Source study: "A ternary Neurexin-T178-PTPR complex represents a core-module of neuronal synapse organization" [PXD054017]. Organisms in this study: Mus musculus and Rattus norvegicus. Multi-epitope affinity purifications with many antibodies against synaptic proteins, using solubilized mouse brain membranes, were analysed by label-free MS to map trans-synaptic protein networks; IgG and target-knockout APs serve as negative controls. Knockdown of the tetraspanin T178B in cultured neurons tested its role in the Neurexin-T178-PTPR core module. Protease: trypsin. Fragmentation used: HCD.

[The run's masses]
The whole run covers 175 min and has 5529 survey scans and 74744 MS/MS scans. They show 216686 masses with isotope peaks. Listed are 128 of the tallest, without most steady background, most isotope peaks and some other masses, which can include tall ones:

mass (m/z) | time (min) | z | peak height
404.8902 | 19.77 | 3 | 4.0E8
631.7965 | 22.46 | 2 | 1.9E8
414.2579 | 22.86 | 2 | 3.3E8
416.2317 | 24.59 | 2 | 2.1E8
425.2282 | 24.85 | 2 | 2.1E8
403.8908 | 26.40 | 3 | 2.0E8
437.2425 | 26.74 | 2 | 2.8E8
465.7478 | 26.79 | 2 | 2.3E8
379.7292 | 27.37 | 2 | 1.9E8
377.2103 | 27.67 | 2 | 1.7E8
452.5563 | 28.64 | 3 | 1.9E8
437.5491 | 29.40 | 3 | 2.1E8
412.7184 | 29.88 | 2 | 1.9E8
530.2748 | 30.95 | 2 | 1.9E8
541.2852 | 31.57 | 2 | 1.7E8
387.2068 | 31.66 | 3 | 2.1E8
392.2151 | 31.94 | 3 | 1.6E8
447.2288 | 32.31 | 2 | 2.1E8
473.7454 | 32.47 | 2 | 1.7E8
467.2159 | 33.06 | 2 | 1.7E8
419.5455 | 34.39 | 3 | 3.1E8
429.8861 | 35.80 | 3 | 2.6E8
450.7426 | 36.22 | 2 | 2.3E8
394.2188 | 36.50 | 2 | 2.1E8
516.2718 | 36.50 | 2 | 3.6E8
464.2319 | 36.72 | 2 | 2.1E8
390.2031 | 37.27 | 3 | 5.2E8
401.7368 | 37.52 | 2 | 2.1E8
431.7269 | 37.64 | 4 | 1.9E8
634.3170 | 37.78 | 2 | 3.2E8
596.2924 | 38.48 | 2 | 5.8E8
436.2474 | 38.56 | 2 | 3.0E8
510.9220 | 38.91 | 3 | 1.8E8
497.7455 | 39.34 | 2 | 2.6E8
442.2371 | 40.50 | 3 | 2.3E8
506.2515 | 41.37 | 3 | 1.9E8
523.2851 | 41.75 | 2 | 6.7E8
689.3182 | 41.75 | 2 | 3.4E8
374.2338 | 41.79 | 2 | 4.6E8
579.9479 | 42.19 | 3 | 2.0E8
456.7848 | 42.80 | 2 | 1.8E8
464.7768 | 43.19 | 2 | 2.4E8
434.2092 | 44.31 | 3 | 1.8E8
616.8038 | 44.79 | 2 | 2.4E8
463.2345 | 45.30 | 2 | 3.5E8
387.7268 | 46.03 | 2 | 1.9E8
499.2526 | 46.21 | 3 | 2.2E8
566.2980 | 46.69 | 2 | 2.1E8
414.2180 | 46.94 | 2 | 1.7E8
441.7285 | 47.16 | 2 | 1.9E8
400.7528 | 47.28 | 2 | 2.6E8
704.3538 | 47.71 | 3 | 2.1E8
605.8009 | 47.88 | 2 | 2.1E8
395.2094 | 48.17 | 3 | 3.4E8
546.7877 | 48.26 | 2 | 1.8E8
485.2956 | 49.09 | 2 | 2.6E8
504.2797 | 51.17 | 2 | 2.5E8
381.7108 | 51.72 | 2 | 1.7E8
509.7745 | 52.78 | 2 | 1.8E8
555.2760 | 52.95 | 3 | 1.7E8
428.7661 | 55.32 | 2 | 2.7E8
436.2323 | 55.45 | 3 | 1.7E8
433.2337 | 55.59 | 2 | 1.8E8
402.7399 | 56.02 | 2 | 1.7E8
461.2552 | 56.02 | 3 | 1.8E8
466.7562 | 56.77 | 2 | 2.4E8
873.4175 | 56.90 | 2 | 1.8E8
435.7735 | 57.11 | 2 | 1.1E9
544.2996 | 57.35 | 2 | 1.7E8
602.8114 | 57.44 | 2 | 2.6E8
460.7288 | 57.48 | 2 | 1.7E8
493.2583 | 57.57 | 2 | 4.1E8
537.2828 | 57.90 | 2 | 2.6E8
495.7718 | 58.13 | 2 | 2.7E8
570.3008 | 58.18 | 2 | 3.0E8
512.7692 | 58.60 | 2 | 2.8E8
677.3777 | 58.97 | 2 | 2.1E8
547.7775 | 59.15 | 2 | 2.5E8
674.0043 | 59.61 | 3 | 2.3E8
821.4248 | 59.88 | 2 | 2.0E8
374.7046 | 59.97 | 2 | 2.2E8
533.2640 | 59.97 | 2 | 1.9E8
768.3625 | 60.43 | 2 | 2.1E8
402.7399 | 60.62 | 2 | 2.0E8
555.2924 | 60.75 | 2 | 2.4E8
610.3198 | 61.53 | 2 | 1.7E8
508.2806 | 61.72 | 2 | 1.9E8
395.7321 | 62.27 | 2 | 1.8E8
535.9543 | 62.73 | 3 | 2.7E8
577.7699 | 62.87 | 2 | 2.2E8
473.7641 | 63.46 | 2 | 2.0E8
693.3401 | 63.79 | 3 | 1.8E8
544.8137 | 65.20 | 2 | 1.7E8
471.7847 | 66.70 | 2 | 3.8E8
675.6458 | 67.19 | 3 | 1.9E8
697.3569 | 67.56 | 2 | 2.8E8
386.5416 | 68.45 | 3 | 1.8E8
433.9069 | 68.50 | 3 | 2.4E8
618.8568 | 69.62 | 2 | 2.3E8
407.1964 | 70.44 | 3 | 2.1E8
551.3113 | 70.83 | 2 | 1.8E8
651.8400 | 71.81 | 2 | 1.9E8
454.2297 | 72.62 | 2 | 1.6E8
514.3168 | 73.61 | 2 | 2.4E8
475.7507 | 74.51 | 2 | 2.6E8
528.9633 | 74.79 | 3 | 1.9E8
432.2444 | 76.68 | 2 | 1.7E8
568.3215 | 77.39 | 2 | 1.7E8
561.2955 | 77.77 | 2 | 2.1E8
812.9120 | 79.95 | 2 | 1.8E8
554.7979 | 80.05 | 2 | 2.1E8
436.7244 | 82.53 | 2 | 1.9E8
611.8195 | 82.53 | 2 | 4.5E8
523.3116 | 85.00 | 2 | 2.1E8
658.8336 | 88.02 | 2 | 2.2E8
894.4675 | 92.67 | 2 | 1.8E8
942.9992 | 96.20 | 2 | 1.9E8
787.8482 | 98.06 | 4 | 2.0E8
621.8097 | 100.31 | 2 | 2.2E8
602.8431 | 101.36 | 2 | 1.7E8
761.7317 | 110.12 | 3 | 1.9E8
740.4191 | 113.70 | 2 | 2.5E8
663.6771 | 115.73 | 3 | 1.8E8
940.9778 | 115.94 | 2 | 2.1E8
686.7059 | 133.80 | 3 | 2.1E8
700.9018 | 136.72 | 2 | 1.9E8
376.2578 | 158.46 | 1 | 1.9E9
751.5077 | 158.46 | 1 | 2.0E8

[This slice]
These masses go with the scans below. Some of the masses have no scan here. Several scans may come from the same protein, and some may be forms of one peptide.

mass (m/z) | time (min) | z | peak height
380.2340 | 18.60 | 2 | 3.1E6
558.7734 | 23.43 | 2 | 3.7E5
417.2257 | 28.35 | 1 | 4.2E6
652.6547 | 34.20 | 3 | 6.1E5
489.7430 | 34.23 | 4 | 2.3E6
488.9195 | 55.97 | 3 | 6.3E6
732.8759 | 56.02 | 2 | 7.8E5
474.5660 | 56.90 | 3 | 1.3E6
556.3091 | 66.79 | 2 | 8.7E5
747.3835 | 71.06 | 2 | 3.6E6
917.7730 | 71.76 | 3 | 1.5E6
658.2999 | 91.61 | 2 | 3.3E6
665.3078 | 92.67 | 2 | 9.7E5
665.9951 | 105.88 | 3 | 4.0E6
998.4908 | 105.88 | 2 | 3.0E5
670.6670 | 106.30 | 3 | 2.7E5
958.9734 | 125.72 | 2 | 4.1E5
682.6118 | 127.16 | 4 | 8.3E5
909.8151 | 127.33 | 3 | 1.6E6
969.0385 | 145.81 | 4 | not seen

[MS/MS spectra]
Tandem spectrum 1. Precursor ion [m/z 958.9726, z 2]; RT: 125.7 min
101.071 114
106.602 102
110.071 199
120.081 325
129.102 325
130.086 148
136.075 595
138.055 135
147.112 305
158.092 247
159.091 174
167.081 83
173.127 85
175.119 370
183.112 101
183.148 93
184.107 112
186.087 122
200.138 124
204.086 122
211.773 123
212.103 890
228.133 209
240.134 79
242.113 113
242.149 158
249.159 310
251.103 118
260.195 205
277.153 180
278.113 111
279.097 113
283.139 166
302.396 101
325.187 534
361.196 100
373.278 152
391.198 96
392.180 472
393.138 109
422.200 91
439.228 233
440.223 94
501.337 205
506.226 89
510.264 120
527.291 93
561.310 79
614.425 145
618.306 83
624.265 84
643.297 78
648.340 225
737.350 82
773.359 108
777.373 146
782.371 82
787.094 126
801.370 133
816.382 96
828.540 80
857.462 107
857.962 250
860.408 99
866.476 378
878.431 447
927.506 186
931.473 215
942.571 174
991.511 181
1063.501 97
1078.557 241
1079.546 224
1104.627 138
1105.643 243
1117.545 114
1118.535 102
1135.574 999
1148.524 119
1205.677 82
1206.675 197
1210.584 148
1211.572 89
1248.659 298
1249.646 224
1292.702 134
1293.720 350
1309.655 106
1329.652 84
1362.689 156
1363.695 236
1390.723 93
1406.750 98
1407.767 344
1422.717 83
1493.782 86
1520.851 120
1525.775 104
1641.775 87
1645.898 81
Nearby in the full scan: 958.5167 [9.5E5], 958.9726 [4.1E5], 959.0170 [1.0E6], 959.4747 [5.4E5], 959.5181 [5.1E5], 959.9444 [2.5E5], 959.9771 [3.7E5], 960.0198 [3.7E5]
Identified fragments:
175.12  y1 +R
361.20  y2 +W
561.31  y4 +SL
648.34  y5 +S
777.37  y6 +E
878.43  y7 +T
991.51  y8 +I
1078.56  y9 +S
1135.57  y10 +G
1248.66  y11 +L
1362.69  y12 +N
1525.78  y13 +Y
277.15  b2 +LY
392.18  b3 +D
782.37  b6 +YNL
158.09  y1-NH3
860.41  y7-H2O
1117.55  y10-H2O
1118.54  y10-NH3
249.16  a2
391.20  internal YNL
393.14  internal DYN
506.23  internal DYNL
136.08  imm Y
159.09  imm W
1079.55  y9 isotope
1249.65  y11 isotope
1363.70  y12 isotope
Possible sequences:
- LYDYNLGSITESSLWR	99%
Protein: VPS10 domain-containing receptor SorCS1 (Sorcs1, Q9JLC4)
Probable co-eluting peptide: NAPNLNSTYNNVLQLIK [z=2] - y1 147.11, b2 186.09, y2 260.20, b3 283.14, y3 373.28, y4 501.34, b5 510.26, y5 614.43, y9 1104.63, y10 1205.68, y11 1292.70, y12 1406.75

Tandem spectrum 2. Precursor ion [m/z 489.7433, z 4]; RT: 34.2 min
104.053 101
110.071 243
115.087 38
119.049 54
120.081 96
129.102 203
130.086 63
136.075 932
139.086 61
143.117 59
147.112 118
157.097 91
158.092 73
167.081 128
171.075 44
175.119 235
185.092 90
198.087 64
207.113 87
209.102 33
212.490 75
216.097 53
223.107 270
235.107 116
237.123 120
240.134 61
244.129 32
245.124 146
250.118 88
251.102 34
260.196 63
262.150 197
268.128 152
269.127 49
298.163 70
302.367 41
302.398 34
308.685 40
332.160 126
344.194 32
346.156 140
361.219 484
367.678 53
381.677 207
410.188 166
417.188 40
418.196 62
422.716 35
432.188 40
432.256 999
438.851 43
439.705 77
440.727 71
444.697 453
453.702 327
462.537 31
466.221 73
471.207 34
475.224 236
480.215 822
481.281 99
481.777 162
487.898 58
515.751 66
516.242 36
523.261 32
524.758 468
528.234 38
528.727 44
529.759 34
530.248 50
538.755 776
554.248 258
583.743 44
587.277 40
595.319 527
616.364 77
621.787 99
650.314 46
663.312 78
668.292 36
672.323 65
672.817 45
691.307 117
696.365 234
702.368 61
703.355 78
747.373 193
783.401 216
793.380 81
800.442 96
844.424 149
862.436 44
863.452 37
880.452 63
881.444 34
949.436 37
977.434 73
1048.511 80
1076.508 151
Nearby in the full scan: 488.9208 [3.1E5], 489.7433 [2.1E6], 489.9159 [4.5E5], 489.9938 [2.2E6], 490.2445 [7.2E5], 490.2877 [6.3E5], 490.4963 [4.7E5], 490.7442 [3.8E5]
Identified fragments:
175.12  y1 +R
262.15  y2 +S
361.22  y3 +V
432.26  y4 +A
595.32  y5 +Y
298.16  y5++
696.37  y6 +T
783.40  y7 +S
880.45  y8 +P
440.73  y8++
417.19  b3 +MRE
209.10  b3++
554.25  b4 +H
691.31  b5 +H
346.16  b5++
381.68  b6++ +A
410.19  b7++ +G
453.70  b8++ +S
977.43  b9 +A
1076.51  b10 +V
538.76  b10++
587.28  b11++ +P
158.09  y1-NH3
245.12  y2-NH3
344.19  y3-NH3
862.44  y8-H2O
444.70  b8-H2O++
480.22  b9-H2O++
530.25  b10-NH3++
621.79  b12-H2O++
672.32  b13-H2O++
663.31  a5
1048.51  a10
157.10  internal PS-CO
167.08  internal PS-H2O
185.09  internal PS
198.09  internal AGS-H2O
207.11  internal YA-CO
216.10  internal AGS
235.11  internal YA
104.05  imm M
110.07  imm H
136.08  imm Y
672.82  b13-H2O++ isotope
863.45  y8-H2O isotope
881.44  y8 isotope
Possible sequences:
- MREHHAGSAVPSTYAVSR	99%
Protein: F-box only protein 41 (Fbxo41, Q6NS60)
Probable co-eluting peptide: SYSSKDPSPTLASK [z=3] - y1 147.11, b2 251.10, y6 616.36, b6 668.29, y8 800.44, b9 949.44

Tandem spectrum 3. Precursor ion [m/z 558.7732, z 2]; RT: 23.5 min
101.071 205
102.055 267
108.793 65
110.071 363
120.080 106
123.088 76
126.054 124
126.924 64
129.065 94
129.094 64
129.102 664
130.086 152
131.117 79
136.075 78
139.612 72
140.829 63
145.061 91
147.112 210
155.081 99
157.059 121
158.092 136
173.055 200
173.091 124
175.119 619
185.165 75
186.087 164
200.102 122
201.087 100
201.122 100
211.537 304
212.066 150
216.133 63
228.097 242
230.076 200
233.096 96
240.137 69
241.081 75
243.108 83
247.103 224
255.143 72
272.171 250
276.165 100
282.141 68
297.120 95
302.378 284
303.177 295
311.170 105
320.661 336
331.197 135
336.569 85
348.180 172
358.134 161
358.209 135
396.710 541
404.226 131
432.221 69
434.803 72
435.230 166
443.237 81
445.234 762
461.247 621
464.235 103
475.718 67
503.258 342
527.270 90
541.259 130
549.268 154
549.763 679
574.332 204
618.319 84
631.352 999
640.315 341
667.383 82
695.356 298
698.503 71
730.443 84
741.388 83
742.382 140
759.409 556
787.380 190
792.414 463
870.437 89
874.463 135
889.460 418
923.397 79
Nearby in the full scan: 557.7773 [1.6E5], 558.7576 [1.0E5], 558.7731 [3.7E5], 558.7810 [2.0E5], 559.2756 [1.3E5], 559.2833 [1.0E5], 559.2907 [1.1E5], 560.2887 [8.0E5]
Identified fragments:
175.12  y1 +R
303.18  y3 +GA
404.23  y4 +T
461.25  y5 +G
574.33  y6 +L
631.35  y7 +G
759.41  y8 +Q
173.06  b2 +DG
230.08  b3 +G
358.13  b4 +Q
158.09  y1-NH3
443.24  y5-H2O
741.39  y8-H2O
742.38  y8-NH3
870.44  y9-NH3
435.23  y9-H2O++
464.24  y10-NH3++
212.07  b3-H2O
145.06  a2
549.76  precursor-H2O++
243.11  internal GGQ
101.07  imm Q
Possible sequences:
- DGGQQGLGTGAR	99%
Protein: VPS10 domain-containing receptor SorCS1 (Sorcs1, Q9JLC4)

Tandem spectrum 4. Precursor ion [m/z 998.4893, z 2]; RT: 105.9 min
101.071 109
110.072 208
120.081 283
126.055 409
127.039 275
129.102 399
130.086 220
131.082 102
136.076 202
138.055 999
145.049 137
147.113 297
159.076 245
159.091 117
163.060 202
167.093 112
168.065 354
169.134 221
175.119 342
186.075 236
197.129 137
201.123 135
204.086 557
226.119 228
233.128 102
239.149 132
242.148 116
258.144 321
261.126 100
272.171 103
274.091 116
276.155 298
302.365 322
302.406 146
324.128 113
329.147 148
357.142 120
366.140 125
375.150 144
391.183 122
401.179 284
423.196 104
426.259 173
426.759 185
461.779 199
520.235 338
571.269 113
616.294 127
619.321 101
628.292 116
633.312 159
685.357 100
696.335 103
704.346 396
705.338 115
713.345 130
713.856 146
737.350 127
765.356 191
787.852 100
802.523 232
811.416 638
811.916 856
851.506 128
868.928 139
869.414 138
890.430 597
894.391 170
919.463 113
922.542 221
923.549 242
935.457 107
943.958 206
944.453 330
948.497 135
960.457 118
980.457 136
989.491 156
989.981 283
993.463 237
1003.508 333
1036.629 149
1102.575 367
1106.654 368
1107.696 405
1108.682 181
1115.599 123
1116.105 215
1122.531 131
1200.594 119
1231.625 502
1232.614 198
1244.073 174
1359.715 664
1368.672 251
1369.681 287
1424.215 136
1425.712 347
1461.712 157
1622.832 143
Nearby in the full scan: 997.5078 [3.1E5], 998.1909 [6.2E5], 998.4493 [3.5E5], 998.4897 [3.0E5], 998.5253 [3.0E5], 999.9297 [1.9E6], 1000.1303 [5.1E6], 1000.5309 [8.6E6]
Identified fragments:
175.12  y1 +R
520.24  y5
633.31  y6 +L
704.35  y7 +A
890.43  y8 +W
1003.51  y9 +I
1102.58  y10 +V
1231.63  y11 +E
1368.67  y12 +H
1425.71  y13 +G
713.35  y13++
811.42  y15++ +PV
868.93  y16++ +D
919.46  y17++ +T
159.08  b2 +SA
375.15  b4 +TD
571.27  b6 +PV
628.29  b7 +G
765.36  b8 +H
894.39  b9 +E
993.46  b10 +V
357.14  b4-H2O
131.08  a2
737.35  a8
989.49  precursor-H2O++
989.98  precursor-NH3++
242.15  internal ALG
324.13  internal GHE
423.20  internal VGHE
619.32  internal PVGHEV
110.07  imm H
159.09  imm W
705.34  y7 isotope
713.86  y13++ isotope
811.92  y15++ isotope
1232.61  y11 isotope
1369.68  y12 isotope
Possible sequences:
- SATDPVGHEVIWALGAGC(+57.02)R	99%
Protein: F-box only protein 41 (Fbxo41, Q6NS60)
Probable co-eluting peptide: VRPGSVLAAALAPQEATEPVRDVSWDEK [z=3] - y1 147.11, y2 276.16, y3 391.18, b9 851.51, b10 922.54, b12 1106.65

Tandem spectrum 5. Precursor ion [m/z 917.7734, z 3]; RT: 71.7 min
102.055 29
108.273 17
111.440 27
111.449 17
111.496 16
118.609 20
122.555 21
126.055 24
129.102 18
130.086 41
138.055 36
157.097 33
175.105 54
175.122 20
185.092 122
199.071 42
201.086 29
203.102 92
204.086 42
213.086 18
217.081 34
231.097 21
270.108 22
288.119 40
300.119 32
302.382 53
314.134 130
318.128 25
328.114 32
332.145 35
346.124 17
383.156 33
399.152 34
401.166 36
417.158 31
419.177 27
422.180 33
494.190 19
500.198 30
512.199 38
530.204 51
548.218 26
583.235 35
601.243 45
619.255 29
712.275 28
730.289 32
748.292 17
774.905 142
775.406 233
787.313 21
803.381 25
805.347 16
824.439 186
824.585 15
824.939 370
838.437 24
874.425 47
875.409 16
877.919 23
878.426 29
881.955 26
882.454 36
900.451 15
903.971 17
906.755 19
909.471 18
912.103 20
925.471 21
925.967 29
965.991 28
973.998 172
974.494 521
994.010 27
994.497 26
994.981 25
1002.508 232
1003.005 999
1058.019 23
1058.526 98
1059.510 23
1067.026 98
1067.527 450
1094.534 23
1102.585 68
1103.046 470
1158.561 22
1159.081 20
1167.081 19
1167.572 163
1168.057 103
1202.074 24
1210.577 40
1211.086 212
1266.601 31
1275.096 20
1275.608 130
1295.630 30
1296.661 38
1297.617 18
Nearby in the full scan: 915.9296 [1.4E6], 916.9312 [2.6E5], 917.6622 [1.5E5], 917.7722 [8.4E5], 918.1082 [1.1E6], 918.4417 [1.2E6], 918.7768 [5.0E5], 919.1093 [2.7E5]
Identified fragments:
175.12  y1 +R
422.18  y3 +SC(+57.02)
803.38  y7
874.43  y8 +A
1295.63  y13
774.91  y15++ +PR
824.44  y16++ +V
881.96  y17++ +D
925.47  y18++ +S
974.00  y19++ +P
1002.51  y20++ +G
1067.03  y21++ +E
1167.08  y23++ +EA
1210.58  y24++ +S
1275.10  y25++ +E
203.10  b2 +TT
332.15  b3 +E
419.18  b4 +S
548.22  b5 +E
619.26  b6 +A
748.29  b7 +E
318.13  y2-NH3
994.01  y20-NH3++
1058.02  y21-H2O++
1058.53  y21-NH3++
1158.56  y23-NH3++
1202.07  y24-NH3++
1266.60  y25-NH3++
185.09  b2-H2O
314.13  b3-H2O
401.17  b4-H2O
530.20  b5-H2O
601.24  b6-H2O
730.29  b7-H2O
787.31  b8-H2O
175.11  a2
912.10  precursor-NH3+++
270.11  internal SEA-H2O
288.12  internal SEA
300.12  internal PSD
328.11  internal ESE-H2O
346.12  internal ESE
417.16  internal ESEA
102.06  imm E
775.41  y15++ isotope
882.45  y17++ isotope
925.97  y18++ isotope
994.50  y20-NH3++ isotope
1159.08  y23-NH3++ isotope
Possible sequences:
- TTESEAEGPSDVPRPGPAVAGPLNSC(+57.02)R	99%
Protein: F-box only protein 41 (Fbxo41, Q6NS60)

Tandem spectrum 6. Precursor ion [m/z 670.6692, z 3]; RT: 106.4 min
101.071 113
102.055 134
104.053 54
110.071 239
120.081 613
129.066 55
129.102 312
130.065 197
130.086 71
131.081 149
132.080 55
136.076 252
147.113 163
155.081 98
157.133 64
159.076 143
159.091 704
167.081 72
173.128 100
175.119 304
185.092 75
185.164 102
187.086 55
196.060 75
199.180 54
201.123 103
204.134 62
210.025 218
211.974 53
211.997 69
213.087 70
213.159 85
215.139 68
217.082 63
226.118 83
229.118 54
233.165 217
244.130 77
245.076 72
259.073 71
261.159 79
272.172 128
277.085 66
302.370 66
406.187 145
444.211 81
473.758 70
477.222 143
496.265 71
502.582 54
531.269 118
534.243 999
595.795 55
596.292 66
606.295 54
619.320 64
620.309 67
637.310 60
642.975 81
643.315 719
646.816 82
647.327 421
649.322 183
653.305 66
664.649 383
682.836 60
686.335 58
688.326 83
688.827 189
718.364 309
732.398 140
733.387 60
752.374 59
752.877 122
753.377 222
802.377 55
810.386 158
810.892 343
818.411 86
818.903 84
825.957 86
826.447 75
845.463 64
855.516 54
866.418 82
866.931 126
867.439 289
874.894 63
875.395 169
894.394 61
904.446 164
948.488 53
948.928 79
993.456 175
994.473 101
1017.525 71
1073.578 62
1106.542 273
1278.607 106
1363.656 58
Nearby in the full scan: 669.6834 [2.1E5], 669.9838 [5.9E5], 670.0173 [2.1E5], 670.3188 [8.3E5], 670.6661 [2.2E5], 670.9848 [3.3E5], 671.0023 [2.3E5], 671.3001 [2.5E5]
Relative to scan 4, this peptide measures about 14.02 Da heavier. Shared peaks include that scan's b2, b9, b10 and y1. Moved by the same mass: scan 4's y5 to 534.24, y6 to 647.33, y7 to 718.36, y8 to 904.45, y9 to 1017.53.
Identified fragments:
175.12  y1 +R
406.19  y3 +GC(+71.04)
477.22  y4 +A
534.24  y5 +G
647.33  y6 +L
718.36  y7 +A
904.45  y8 +W
1017.53  y9 +I
159.08  b2 +SA
894.39  b9
993.46  b10 +V
1106.54  b11 +I
646.82  b12++ +W
1363.66  b13 +A
444.21  y8-NH3++
866.93  y16-H2O++
131.08  a2
619.32  internal PVGHEV
102.06  imm E
110.07  imm H
159.09  imm W
994.47  b10 isotope
Possible sequences:
- SATDPVGHEVIWALGAGC(+71.04)R	70%
Protein: F-box only protein 41 (Fbxo41, Q6NS60), if the peptide is right

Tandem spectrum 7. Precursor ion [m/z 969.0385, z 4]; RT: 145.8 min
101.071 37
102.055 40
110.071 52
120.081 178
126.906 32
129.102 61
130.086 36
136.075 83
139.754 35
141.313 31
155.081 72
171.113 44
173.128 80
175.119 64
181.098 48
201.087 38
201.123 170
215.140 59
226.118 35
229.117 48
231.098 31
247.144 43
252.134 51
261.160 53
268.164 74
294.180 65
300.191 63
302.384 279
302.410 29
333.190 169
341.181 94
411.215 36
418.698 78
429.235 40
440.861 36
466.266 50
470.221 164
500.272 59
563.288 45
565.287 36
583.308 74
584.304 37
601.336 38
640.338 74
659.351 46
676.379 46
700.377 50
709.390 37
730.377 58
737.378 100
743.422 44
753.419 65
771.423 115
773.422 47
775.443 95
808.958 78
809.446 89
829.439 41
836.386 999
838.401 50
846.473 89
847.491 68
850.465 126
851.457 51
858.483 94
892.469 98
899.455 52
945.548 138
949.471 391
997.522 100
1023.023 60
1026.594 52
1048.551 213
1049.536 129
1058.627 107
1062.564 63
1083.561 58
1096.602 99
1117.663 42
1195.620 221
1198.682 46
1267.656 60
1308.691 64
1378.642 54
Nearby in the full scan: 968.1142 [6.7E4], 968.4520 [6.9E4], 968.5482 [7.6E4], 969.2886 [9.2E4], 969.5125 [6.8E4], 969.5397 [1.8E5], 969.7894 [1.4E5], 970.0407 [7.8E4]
Identified fragments:
175.12  y1 +R
333.19  y3 +GT
836.39  y7
418.70  y7++
949.47  y8 +L
1048.55  y9 +V
1195.62  y10 +F
1308.69  y11 +L
1023.02  y19++
201.12  b2 +SL
300.19  b3 +V
429.24  b4 +E
500.27  b5 +A
771.42  b8 +TGI
1083.56  b11 +PSQ
773.42  b15++
808.96  b16++ +A
858.48  b17++ +V
411.22  b4-H2O
583.31  b6-H2O
640.34  b7-H2O
753.42  b8-H2O
850.47  b9-H2O
173.13  a2
743.42  a8
155.08  internal PG
171.11  internal GI
201.09  internal EA
229.12  internal VE
247.14  internal FV
261.16  internal LF
268.16  internal GIP
341.18  internal PTAA
466.27  internal PGLPT
470.22  internal PTAAE
563.29  internal PSQHI
676.38  internal PSQHIL
101.07  imm Q
102.06  imm E
110.07  imm H
120.08  imm F
136.08  imm Y
584.30  b6-H2O isotope
809.45  b16++ isotope
851.46  b9-H2O isotope
Possible sequences:
- SLVEATGIPSQHILVAVLPGLPTAAELFVLPYQDGTR	99%
Protein: VPS10 domain-containing receptor SorCS1 (Sorcs1, Q9JLC4)

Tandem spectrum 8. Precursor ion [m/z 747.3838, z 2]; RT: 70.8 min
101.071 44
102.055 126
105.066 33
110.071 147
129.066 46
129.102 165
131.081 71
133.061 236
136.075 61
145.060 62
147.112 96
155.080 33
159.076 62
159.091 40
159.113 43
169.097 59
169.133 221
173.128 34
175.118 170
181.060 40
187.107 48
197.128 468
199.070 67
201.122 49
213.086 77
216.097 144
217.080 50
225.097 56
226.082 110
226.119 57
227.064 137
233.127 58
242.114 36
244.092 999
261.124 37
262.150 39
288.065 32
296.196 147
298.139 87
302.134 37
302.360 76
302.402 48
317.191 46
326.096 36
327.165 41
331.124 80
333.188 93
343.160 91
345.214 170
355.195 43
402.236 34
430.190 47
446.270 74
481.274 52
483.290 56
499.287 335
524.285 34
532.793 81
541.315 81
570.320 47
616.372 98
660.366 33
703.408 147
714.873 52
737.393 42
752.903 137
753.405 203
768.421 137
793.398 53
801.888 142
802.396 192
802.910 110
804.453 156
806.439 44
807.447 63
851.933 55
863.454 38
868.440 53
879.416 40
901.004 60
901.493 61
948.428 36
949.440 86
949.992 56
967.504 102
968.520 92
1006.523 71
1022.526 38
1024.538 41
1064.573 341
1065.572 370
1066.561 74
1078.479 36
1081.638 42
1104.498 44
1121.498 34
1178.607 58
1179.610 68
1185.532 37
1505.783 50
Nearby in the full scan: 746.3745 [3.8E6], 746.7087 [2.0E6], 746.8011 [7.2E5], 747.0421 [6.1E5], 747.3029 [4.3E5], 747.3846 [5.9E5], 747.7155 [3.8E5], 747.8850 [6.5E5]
Identified fragments:
175.12  y1 +R
262.15  y2 +S
333.19  y3 +A
446.27  y4 +I
616.37  y6 +GI
703.41  y7 +S
804.45  y8 +T
967.50  y9 +Y
1064.57  y10 +P
532.79  y10++
1178.61  y11 +N
187.11  b2 +VS
430.19  b4 +EN
524.29  y10-NH3++
169.10  b2-H2O
298.14  b3-H2O
159.11  a2
102.06  imm E
136.08  imm Y
968.52  y9 isotope
1065.57  y10 isotope
1066.56  y10 2nd isotope
1179.61  y11 isotope
Possible sequences:
- VSENPYTSGIIASR	99%
Protein: VPS10 domain-containing receptor SorCS1 (Sorcs1, Q9JLC4)

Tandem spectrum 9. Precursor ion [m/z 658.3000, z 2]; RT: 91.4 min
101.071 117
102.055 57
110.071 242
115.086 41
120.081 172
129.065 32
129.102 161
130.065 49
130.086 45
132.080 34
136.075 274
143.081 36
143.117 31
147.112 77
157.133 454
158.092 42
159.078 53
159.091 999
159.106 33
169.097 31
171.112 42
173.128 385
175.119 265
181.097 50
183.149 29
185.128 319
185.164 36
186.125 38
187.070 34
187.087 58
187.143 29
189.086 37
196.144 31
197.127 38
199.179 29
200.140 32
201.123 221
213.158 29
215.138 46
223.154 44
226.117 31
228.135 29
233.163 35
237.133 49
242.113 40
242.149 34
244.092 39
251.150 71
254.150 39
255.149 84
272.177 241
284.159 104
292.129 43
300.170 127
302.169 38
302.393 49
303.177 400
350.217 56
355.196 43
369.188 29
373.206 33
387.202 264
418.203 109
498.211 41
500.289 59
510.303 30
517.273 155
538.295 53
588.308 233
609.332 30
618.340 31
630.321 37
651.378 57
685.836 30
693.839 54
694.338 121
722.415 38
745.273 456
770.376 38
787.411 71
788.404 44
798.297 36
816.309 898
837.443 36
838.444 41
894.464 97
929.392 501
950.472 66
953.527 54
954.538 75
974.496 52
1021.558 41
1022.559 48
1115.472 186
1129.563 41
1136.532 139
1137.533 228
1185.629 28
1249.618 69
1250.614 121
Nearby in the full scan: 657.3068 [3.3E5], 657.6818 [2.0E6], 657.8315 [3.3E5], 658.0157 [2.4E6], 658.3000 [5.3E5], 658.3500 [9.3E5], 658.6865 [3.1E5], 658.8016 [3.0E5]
Identified fragments:
175.12  y1 +R
498.21  y3 +YC(+57.02)
745.27  y5 +SC(+57.02)
816.31  y6 +A
929.39  y7 +L
1115.47  y8 +W
201.12  b2 +SL
387.20  b3 +W
500.29  b4 +L
158.09  y1-NH3
798.30  y6-H2O
369.19  b3-H2O
173.13  a2
159.08  internal AS
272.18  internal LW-CO
300.17  internal LW
136.08  imm Y
159.09  imm W
Possible sequences:
- SLWLASC(+57.02)YC(+57.02)R	99%
Protein: F-box only protein 41 (Fbxo41, Q6NS60)
Probable co-eluting peptide: LASTLVHLGEYQAAVDGAR [z=3] - b2 185.13, y3 303.18, b4 373.21, y4 418.20, y5 517.27, y6 588.31, b7 722.42, y8 787.41, y9 950.47, b10 1021.56, y11 1136.53, y12 1249.62

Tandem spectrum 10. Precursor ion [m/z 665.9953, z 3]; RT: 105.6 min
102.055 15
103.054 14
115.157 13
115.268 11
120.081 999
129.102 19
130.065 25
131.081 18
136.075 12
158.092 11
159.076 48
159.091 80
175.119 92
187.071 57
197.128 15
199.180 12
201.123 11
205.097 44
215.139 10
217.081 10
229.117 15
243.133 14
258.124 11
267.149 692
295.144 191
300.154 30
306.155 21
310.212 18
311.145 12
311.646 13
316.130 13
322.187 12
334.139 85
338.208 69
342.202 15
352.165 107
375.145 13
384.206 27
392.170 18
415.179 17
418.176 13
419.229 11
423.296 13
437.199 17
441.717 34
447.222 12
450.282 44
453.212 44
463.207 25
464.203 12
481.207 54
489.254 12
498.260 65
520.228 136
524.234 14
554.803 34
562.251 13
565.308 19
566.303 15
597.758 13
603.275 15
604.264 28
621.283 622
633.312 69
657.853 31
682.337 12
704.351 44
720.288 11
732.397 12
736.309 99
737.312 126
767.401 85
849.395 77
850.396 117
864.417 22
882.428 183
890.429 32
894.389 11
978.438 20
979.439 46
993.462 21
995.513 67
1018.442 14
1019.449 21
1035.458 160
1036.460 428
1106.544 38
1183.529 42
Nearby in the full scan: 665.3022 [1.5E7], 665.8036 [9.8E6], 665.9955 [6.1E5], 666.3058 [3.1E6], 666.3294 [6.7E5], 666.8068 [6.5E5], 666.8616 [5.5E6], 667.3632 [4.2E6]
The same neutral mass as scan 4, at another charge and at about the same time. The peaks in common include scan 4's b2, b9, b10, y1, y5, y6, y7 and y8.
Identified fragments:
175.12  y1 +R
392.17  y3 +GC(+57.02)
463.21  y4 +A
520.23  y5 +G
633.31  y6 +L
704.35  y7 +A
890.43  y8 +W
159.08  b2 +SA
894.39  b9
993.46  b10 +V
1106.54  b11 +I
682.34  b13++ +WA
158.09  y1-NH3
131.08  a2
102.06  imm E
159.09  imm W
464.20  y4 isotope
Possible sequences:
- SATDPVGHEVIWALGAGC(+57.02)R	90%
Protein: F-box only protein 41 (Fbxo41, Q6NS60)
Probable co-eluting peptide: FFGEIDPSMMR [z=2] - b2 295.14, y2 306.16, b3 352.17, y3 437.20, b4 481.21, y4 524.23, y5 621.28, y6 736.31, y7 849.40, y8 978.44, y9 1035.46

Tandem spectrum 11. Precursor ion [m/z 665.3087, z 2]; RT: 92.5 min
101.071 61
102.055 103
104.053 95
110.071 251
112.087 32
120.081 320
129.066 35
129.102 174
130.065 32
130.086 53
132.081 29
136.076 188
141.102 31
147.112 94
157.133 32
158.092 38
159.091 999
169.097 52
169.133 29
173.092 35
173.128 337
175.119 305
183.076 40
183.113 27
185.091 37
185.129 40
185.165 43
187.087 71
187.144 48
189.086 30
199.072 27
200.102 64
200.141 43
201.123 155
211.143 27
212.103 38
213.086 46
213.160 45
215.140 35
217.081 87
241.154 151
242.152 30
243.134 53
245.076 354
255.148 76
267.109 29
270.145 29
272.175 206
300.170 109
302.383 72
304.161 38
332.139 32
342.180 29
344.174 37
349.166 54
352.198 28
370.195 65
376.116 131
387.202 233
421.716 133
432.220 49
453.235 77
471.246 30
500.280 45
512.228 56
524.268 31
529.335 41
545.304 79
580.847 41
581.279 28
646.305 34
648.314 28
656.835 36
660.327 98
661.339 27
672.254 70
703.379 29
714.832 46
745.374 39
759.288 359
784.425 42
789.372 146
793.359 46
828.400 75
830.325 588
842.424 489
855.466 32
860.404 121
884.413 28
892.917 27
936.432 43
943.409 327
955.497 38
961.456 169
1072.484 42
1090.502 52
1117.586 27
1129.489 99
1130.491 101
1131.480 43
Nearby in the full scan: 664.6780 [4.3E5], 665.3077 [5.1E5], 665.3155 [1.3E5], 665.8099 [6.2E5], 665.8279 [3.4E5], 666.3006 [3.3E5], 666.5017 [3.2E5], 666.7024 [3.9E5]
Relative to scan 9, this peptide measures about 14.02 Da heavier. Recurring here: that scan's b2, b3, b4 and y1. Shifted by that mass: scan 9's y3 to 512.23, y5 to 759.29, y6 to 830.33, y7 to 943.41, y8 to 1129.49.
Identified fragments:
175.12  y1 +R
349.17  y2 +C(+71.04)
512.23  y3 +Y
672.25  y4 +C(+57.02)
759.29  y5 +S
830.33  y6 +A
943.41  y7 +L
1129.49  y8 +W
201.12  b2 +SL
387.20  b3 +W
500.28  b4 +L
158.09  y1-NH3
332.14  y2-NH3
183.11  b2-H2O
173.13  a2
112.09  imm R-NH3
136.08  imm Y
159.09  imm W
1130.49  y8 isotope
1131.48  y8 2nd isotope
Possible sequences:
- SLWLASC(+57.02)YC(+71.04)R	90%
Protein: F-box only protein 41 (Fbxo41, Q6NS60)

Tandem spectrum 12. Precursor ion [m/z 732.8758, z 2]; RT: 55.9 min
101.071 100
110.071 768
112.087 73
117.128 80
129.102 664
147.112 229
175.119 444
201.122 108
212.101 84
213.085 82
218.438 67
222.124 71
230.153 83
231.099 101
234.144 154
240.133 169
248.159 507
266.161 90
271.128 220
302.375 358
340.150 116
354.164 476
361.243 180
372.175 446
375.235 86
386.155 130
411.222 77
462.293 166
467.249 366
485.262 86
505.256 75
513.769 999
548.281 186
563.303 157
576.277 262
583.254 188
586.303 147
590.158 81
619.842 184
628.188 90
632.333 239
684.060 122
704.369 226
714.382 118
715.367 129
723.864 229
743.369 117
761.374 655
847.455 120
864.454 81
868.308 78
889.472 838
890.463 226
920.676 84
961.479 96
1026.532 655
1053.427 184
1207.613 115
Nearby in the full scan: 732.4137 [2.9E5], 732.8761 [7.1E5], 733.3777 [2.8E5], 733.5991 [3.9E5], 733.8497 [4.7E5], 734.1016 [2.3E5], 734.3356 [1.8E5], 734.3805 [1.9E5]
Identified fragments:
175.12  y1 +R
375.24  y3 +LS
632.33  y5 +QE
761.37  y6 +E
889.47  y7 +K
1026.53  y8 +H
513.77  y8++
563.30  y9++ +V
619.84  y10++ +L
340.15  b3 +(-17.03)-QDL
576.28  b5 +VH
704.37  b6 +K
961.48  b8 +EQ
743.37  y6-H2O
505.26  y8-NH3++
548.28  a5
723.86  precursor-H2O++
201.12  internal LS
266.16  internal HK
101.07  imm Q
110.07  imm H
112.09  imm R-NH3
890.46  y7 isotope
Possible sequences:
- (-17.03)-QDLVHKEQELSR	99%
Protein: F-box only protein 41 (Fbxo41, Q6NS60)

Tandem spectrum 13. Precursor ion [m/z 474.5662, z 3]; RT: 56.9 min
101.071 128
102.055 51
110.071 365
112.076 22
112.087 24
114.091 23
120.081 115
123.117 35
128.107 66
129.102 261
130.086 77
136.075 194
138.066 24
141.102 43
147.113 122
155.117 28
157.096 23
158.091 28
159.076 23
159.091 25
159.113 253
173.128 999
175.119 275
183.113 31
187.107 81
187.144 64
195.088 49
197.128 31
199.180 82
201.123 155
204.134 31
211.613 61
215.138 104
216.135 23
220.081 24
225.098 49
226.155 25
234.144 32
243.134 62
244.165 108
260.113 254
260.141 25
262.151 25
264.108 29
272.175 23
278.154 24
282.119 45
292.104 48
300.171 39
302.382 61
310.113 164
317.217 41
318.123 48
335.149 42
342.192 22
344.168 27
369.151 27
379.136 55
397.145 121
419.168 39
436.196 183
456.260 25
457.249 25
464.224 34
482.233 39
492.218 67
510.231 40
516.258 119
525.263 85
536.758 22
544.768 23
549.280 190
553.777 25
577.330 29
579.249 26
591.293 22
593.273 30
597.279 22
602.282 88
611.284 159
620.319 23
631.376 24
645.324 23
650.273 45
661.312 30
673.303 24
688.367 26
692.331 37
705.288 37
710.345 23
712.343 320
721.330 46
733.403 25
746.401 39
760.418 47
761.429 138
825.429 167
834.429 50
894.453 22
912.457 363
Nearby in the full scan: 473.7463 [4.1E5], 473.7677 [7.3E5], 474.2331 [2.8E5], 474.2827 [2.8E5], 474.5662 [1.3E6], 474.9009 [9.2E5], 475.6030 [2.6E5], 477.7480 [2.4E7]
Identified fragments:
175.12  y1 +R
335.15  y2 +C(+57.02)
436.20  y3 +T
549.28  y4 +L
712.34  y5 +Y
825.43  y6 +I
912.46  y7 +S
525.26  y8++ +H
553.78  y9++ +G
611.28  y10++ +D
201.12  b2 +TV
510.23  b5 +DGH
710.35  b7 +SI
158.09  y1-NH3
318.12  y2-NH3
419.17  y3-NH3
894.45  y7-H2O
516.26  y8-H2O++
544.77  y9-H2O++
602.28  y10-H2O++
183.11  b2-H2O
492.22  b5-H2O
579.25  b6-H2O
692.33  b7-H2O
173.13  a2
482.23  a5
187.14  internal LT-CO
195.09  internal GH
197.13  internal LT-H2O
215.14  internal LT
225.10  internal HS
264.11  internal GHS-H2O
282.12  internal GHS
310.11  internal DGH
397.15  internal DGHS
110.07  imm H
112.09  imm R-NH3
136.08  imm Y
Possible sequences:
- TVDGHSIYLTC(+57.02)R	99%
Protein: VPS10 domain-containing receptor SorCS1 (Sorcs1, Q9JLC4)

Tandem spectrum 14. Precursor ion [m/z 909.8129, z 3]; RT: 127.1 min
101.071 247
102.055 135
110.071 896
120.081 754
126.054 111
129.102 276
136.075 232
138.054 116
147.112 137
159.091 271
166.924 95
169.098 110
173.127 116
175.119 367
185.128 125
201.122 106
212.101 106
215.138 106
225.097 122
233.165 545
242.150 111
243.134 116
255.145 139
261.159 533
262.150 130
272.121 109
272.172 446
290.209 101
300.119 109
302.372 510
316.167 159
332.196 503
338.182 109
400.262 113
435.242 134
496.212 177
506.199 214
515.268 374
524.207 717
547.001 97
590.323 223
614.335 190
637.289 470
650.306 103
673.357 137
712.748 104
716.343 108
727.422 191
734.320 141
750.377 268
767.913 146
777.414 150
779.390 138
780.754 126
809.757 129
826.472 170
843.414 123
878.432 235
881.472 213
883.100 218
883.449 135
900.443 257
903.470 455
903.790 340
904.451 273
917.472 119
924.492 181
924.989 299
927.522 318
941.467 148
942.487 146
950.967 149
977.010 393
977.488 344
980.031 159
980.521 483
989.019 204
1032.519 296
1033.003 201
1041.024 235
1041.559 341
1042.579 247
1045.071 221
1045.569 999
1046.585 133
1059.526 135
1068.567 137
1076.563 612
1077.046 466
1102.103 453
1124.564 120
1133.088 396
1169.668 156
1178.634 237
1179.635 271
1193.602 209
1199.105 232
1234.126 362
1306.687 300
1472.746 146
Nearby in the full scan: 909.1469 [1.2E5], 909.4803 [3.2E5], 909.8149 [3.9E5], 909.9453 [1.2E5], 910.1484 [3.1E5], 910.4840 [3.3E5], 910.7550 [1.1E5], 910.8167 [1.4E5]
Identified fragments:
175.12  y1 +R
272.17  y2 +P
400.26  y3 +K
1169.67  y10
977.01  y16++
1041.02  y17++ +Q
1076.56  y18++ +A
1133.09  y19++ +L
1234.13  y21++ +AM
261.16  b2 +FL
332.20  b3 +A
255.15  y2-NH3
1032.52  y17-NH3++
1124.56  y19-NH3++
233.17  a2
903.79  precursor-H2O+++
316.17  internal LAM
338.18  internal HSL
101.07  imm Q
110.07  imm H
120.08  imm F
159.09  imm W
Possible sequences:
- FLAMLAQWC(+57.02)TQAHSLTLQNLKPR	90%
Protein: F-box only protein 41 (Fbxo41, Q6NS60)

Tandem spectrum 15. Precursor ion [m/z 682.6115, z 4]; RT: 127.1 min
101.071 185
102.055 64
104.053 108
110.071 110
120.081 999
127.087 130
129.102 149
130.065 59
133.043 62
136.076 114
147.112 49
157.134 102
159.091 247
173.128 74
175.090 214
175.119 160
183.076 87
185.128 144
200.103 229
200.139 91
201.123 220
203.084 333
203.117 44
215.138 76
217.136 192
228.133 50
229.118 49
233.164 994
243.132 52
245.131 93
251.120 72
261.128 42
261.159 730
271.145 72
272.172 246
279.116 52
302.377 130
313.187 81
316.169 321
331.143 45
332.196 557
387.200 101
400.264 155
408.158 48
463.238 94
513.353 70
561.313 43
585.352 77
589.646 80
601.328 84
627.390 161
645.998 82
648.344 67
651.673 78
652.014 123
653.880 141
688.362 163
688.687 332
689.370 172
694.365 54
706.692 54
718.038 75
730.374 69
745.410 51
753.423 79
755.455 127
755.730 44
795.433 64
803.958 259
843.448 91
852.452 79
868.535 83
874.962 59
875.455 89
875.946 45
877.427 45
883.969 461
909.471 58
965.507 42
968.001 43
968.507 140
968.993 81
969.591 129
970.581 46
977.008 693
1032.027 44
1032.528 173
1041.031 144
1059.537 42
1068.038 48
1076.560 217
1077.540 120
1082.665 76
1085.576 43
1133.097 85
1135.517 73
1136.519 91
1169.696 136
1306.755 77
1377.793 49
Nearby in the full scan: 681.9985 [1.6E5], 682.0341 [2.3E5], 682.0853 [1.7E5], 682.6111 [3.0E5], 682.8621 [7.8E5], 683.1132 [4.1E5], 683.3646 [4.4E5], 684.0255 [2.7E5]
The same neutral mass as scan 14, at another charge and at about the same time. Recurring here: that scan's b3, y1, y2, y3, y16++, y17++, y18++ and y19++.
Identified fragments:
175.12  y1 +R
272.17  y2 +P
400.26  y3 +K
513.35  y4 +L
627.39  y5 +N
755.46  y6 +Q
868.54  y7 +L
969.59  y8 +T
1082.67  y9 +L
1169.70  y10 +S
585.35  y10++
1306.76  y11 +H
653.88  y11++
1377.79  y12 +A
753.42  y13++ +Q
803.96  y14++ +T
883.97  y15++ +C(+57.02)
589.65  y15+++
977.01  y16++ +W
651.67  y16+++
1041.03  y17++ +Q
694.37  y17+++
1076.56  y18++ +A
718.04  y18+++
1133.10  y19++ +L
755.73  y19+++
261.16  b2 +FL
332.20  b3 +A
463.24  b4 +M
795.43  y14-NH3++
874.96  y15-H2O++
875.46  y15-NH3++
968.00  y16-H2O++
968.51  y16-NH3++
1032.03  y17-H2O++
1032.53  y17-NH3++
1068.04  y18-NH3++
233.16  a2
157.13  internal LA-CO
173.13  internal SL-CO
175.09  internal AM-CO
185.13  internal LA
200.10  internal AQ
200.14  internal NL-CO
201.12  internal SL
203.08  internal AM
215.14  internal LT
217.14  internal ML-CO
228.13  internal NL
245.13  internal ML
313.19  internal LAQ
316.17  internal LAM
387.20  internal AMLA
101.07  imm Q
104.05  imm M
110.07  imm H
120.08  imm F
133.04  imm C(cam)
159.09  imm W
652.01  y16+++ isotope
875.95  y15-NH3++ isotope
968.99  y16-NH3++ isotope
970.58  y8 isotope
Possible sequences:
- FLAMLAQWC(+57.02)TQAHSLTLQNLKPR	99%
Protein: F-box only protein 41 (Fbxo41, Q6NS60)

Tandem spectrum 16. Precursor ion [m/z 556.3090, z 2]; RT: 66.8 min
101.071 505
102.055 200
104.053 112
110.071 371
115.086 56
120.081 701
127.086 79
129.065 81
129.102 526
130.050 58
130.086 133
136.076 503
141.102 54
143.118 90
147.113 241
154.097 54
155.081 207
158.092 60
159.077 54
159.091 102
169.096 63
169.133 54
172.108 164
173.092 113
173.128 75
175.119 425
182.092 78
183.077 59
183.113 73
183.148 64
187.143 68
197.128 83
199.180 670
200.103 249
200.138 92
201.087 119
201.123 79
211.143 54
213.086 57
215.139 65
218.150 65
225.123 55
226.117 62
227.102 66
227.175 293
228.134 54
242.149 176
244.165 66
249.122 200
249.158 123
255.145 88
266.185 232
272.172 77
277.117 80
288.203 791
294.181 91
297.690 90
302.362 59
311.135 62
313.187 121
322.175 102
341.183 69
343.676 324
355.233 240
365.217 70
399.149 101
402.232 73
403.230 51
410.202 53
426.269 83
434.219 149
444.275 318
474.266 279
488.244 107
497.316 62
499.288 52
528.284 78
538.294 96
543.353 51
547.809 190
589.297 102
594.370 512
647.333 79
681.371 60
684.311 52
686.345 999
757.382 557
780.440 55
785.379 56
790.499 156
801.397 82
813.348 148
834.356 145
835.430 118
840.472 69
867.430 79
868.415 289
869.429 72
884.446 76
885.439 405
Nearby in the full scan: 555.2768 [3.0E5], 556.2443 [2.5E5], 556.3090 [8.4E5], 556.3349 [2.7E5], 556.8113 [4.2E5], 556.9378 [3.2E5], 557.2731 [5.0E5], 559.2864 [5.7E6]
Identified fragments:
175.12  y1 +R
288.20  y2 +L
403.23  y3 +D
474.27  y4 +A
589.30  y5 +D
686.35  y6 +P
343.68  y6++
757.38  y7 +A
885.44  y8 +Q
227.18  b2 +LL
355.23  b3 +Q
426.27  b4 +A
158.09  y1-NH3
867.43  y8-H2O
868.42  y8-NH3
434.22  y8-H2O++
199.18  a2
313.19  internal LQA
399.15  internal PDAD
101.07  imm Q
869.43  y8-NH3 isotope
Possible sequences:
- LLQAPDADLR	99%
Protein: VPS10 domain-containing receptor SorCS1 (Sorcs1, Q9JLC4)

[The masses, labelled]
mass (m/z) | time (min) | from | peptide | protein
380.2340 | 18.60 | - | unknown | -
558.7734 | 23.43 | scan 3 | DGGQQGLGTGAR | Sorcs1
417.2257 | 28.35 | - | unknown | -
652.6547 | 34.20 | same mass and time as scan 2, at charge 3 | MREHHAGSAVPSTYAVSR | Fbxo41
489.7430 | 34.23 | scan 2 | MREHHAGSAVPSTYAVSR | Fbxo41
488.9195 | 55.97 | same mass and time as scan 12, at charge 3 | (-17.03)-QDLVHKEQELSR | Fbxo41
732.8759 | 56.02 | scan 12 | (-17.03)-QDLVHKEQELSR | Fbxo41
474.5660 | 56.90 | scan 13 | TVDGHSIYLTC(+57.02)R | Sorcs1
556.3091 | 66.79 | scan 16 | LLQAPDADLR | Sorcs1
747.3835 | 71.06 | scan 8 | VSENPYTSGIIASR | Sorcs1
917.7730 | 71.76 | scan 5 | TTESEAEGPSDVPRPGPAVAGPLNSC(+57.02)R | Fbxo41
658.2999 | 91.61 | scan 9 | SLWLASC(+57.02)YC(+57.02)R | Fbxo41
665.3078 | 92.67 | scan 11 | SLWLASC(+57.02)YC(+71.04)R | Fbxo41
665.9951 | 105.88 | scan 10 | SATDPVGHEVIWALGAGC(+57.02)R | Fbxo41
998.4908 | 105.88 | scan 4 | SATDPVGHEVIWALGAGC(+57.02)R | Fbxo41
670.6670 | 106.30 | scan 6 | SATDPVGHEVIWALGAGC(+71.04)R (uncertain) | Fbxo41, if the peptide is right
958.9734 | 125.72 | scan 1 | LYDYNLGSITESSLWR | Sorcs1
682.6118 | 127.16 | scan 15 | FLAMLAQWC(+57.02)TQAHSLTLQNLKPR | Fbxo41
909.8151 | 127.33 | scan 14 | FLAMLAQWC(+57.02)TQAHSLTLQNLKPR | Fbxo41
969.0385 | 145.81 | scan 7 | SLVEATGIPSQHILVAVLPGLPTAAELFVLPYQDGTR | Sorcs1

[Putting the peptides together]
- Scans 1, 3, 7, 8, 13 and 16: 6 peptides of VPS10 domain-containing receptor SorCS1 (Sorcs1, Q9JLC4). These scans cover residues 134-145, 194-209, 338-349, 503-512, 531-544 and 1007-1043 of its 1167 residues.
- Scans 2, 4, 5, 9, 10, 11, 12, 14 and 15: 6 peptides of F-box only protein 41 (Fbxo41, Q6NS60). These scans cover residues 286-297, 375-392, 491-517, 601-623, 673-682 and 691-709 of its 873 residues. Scan 6 may belong here too.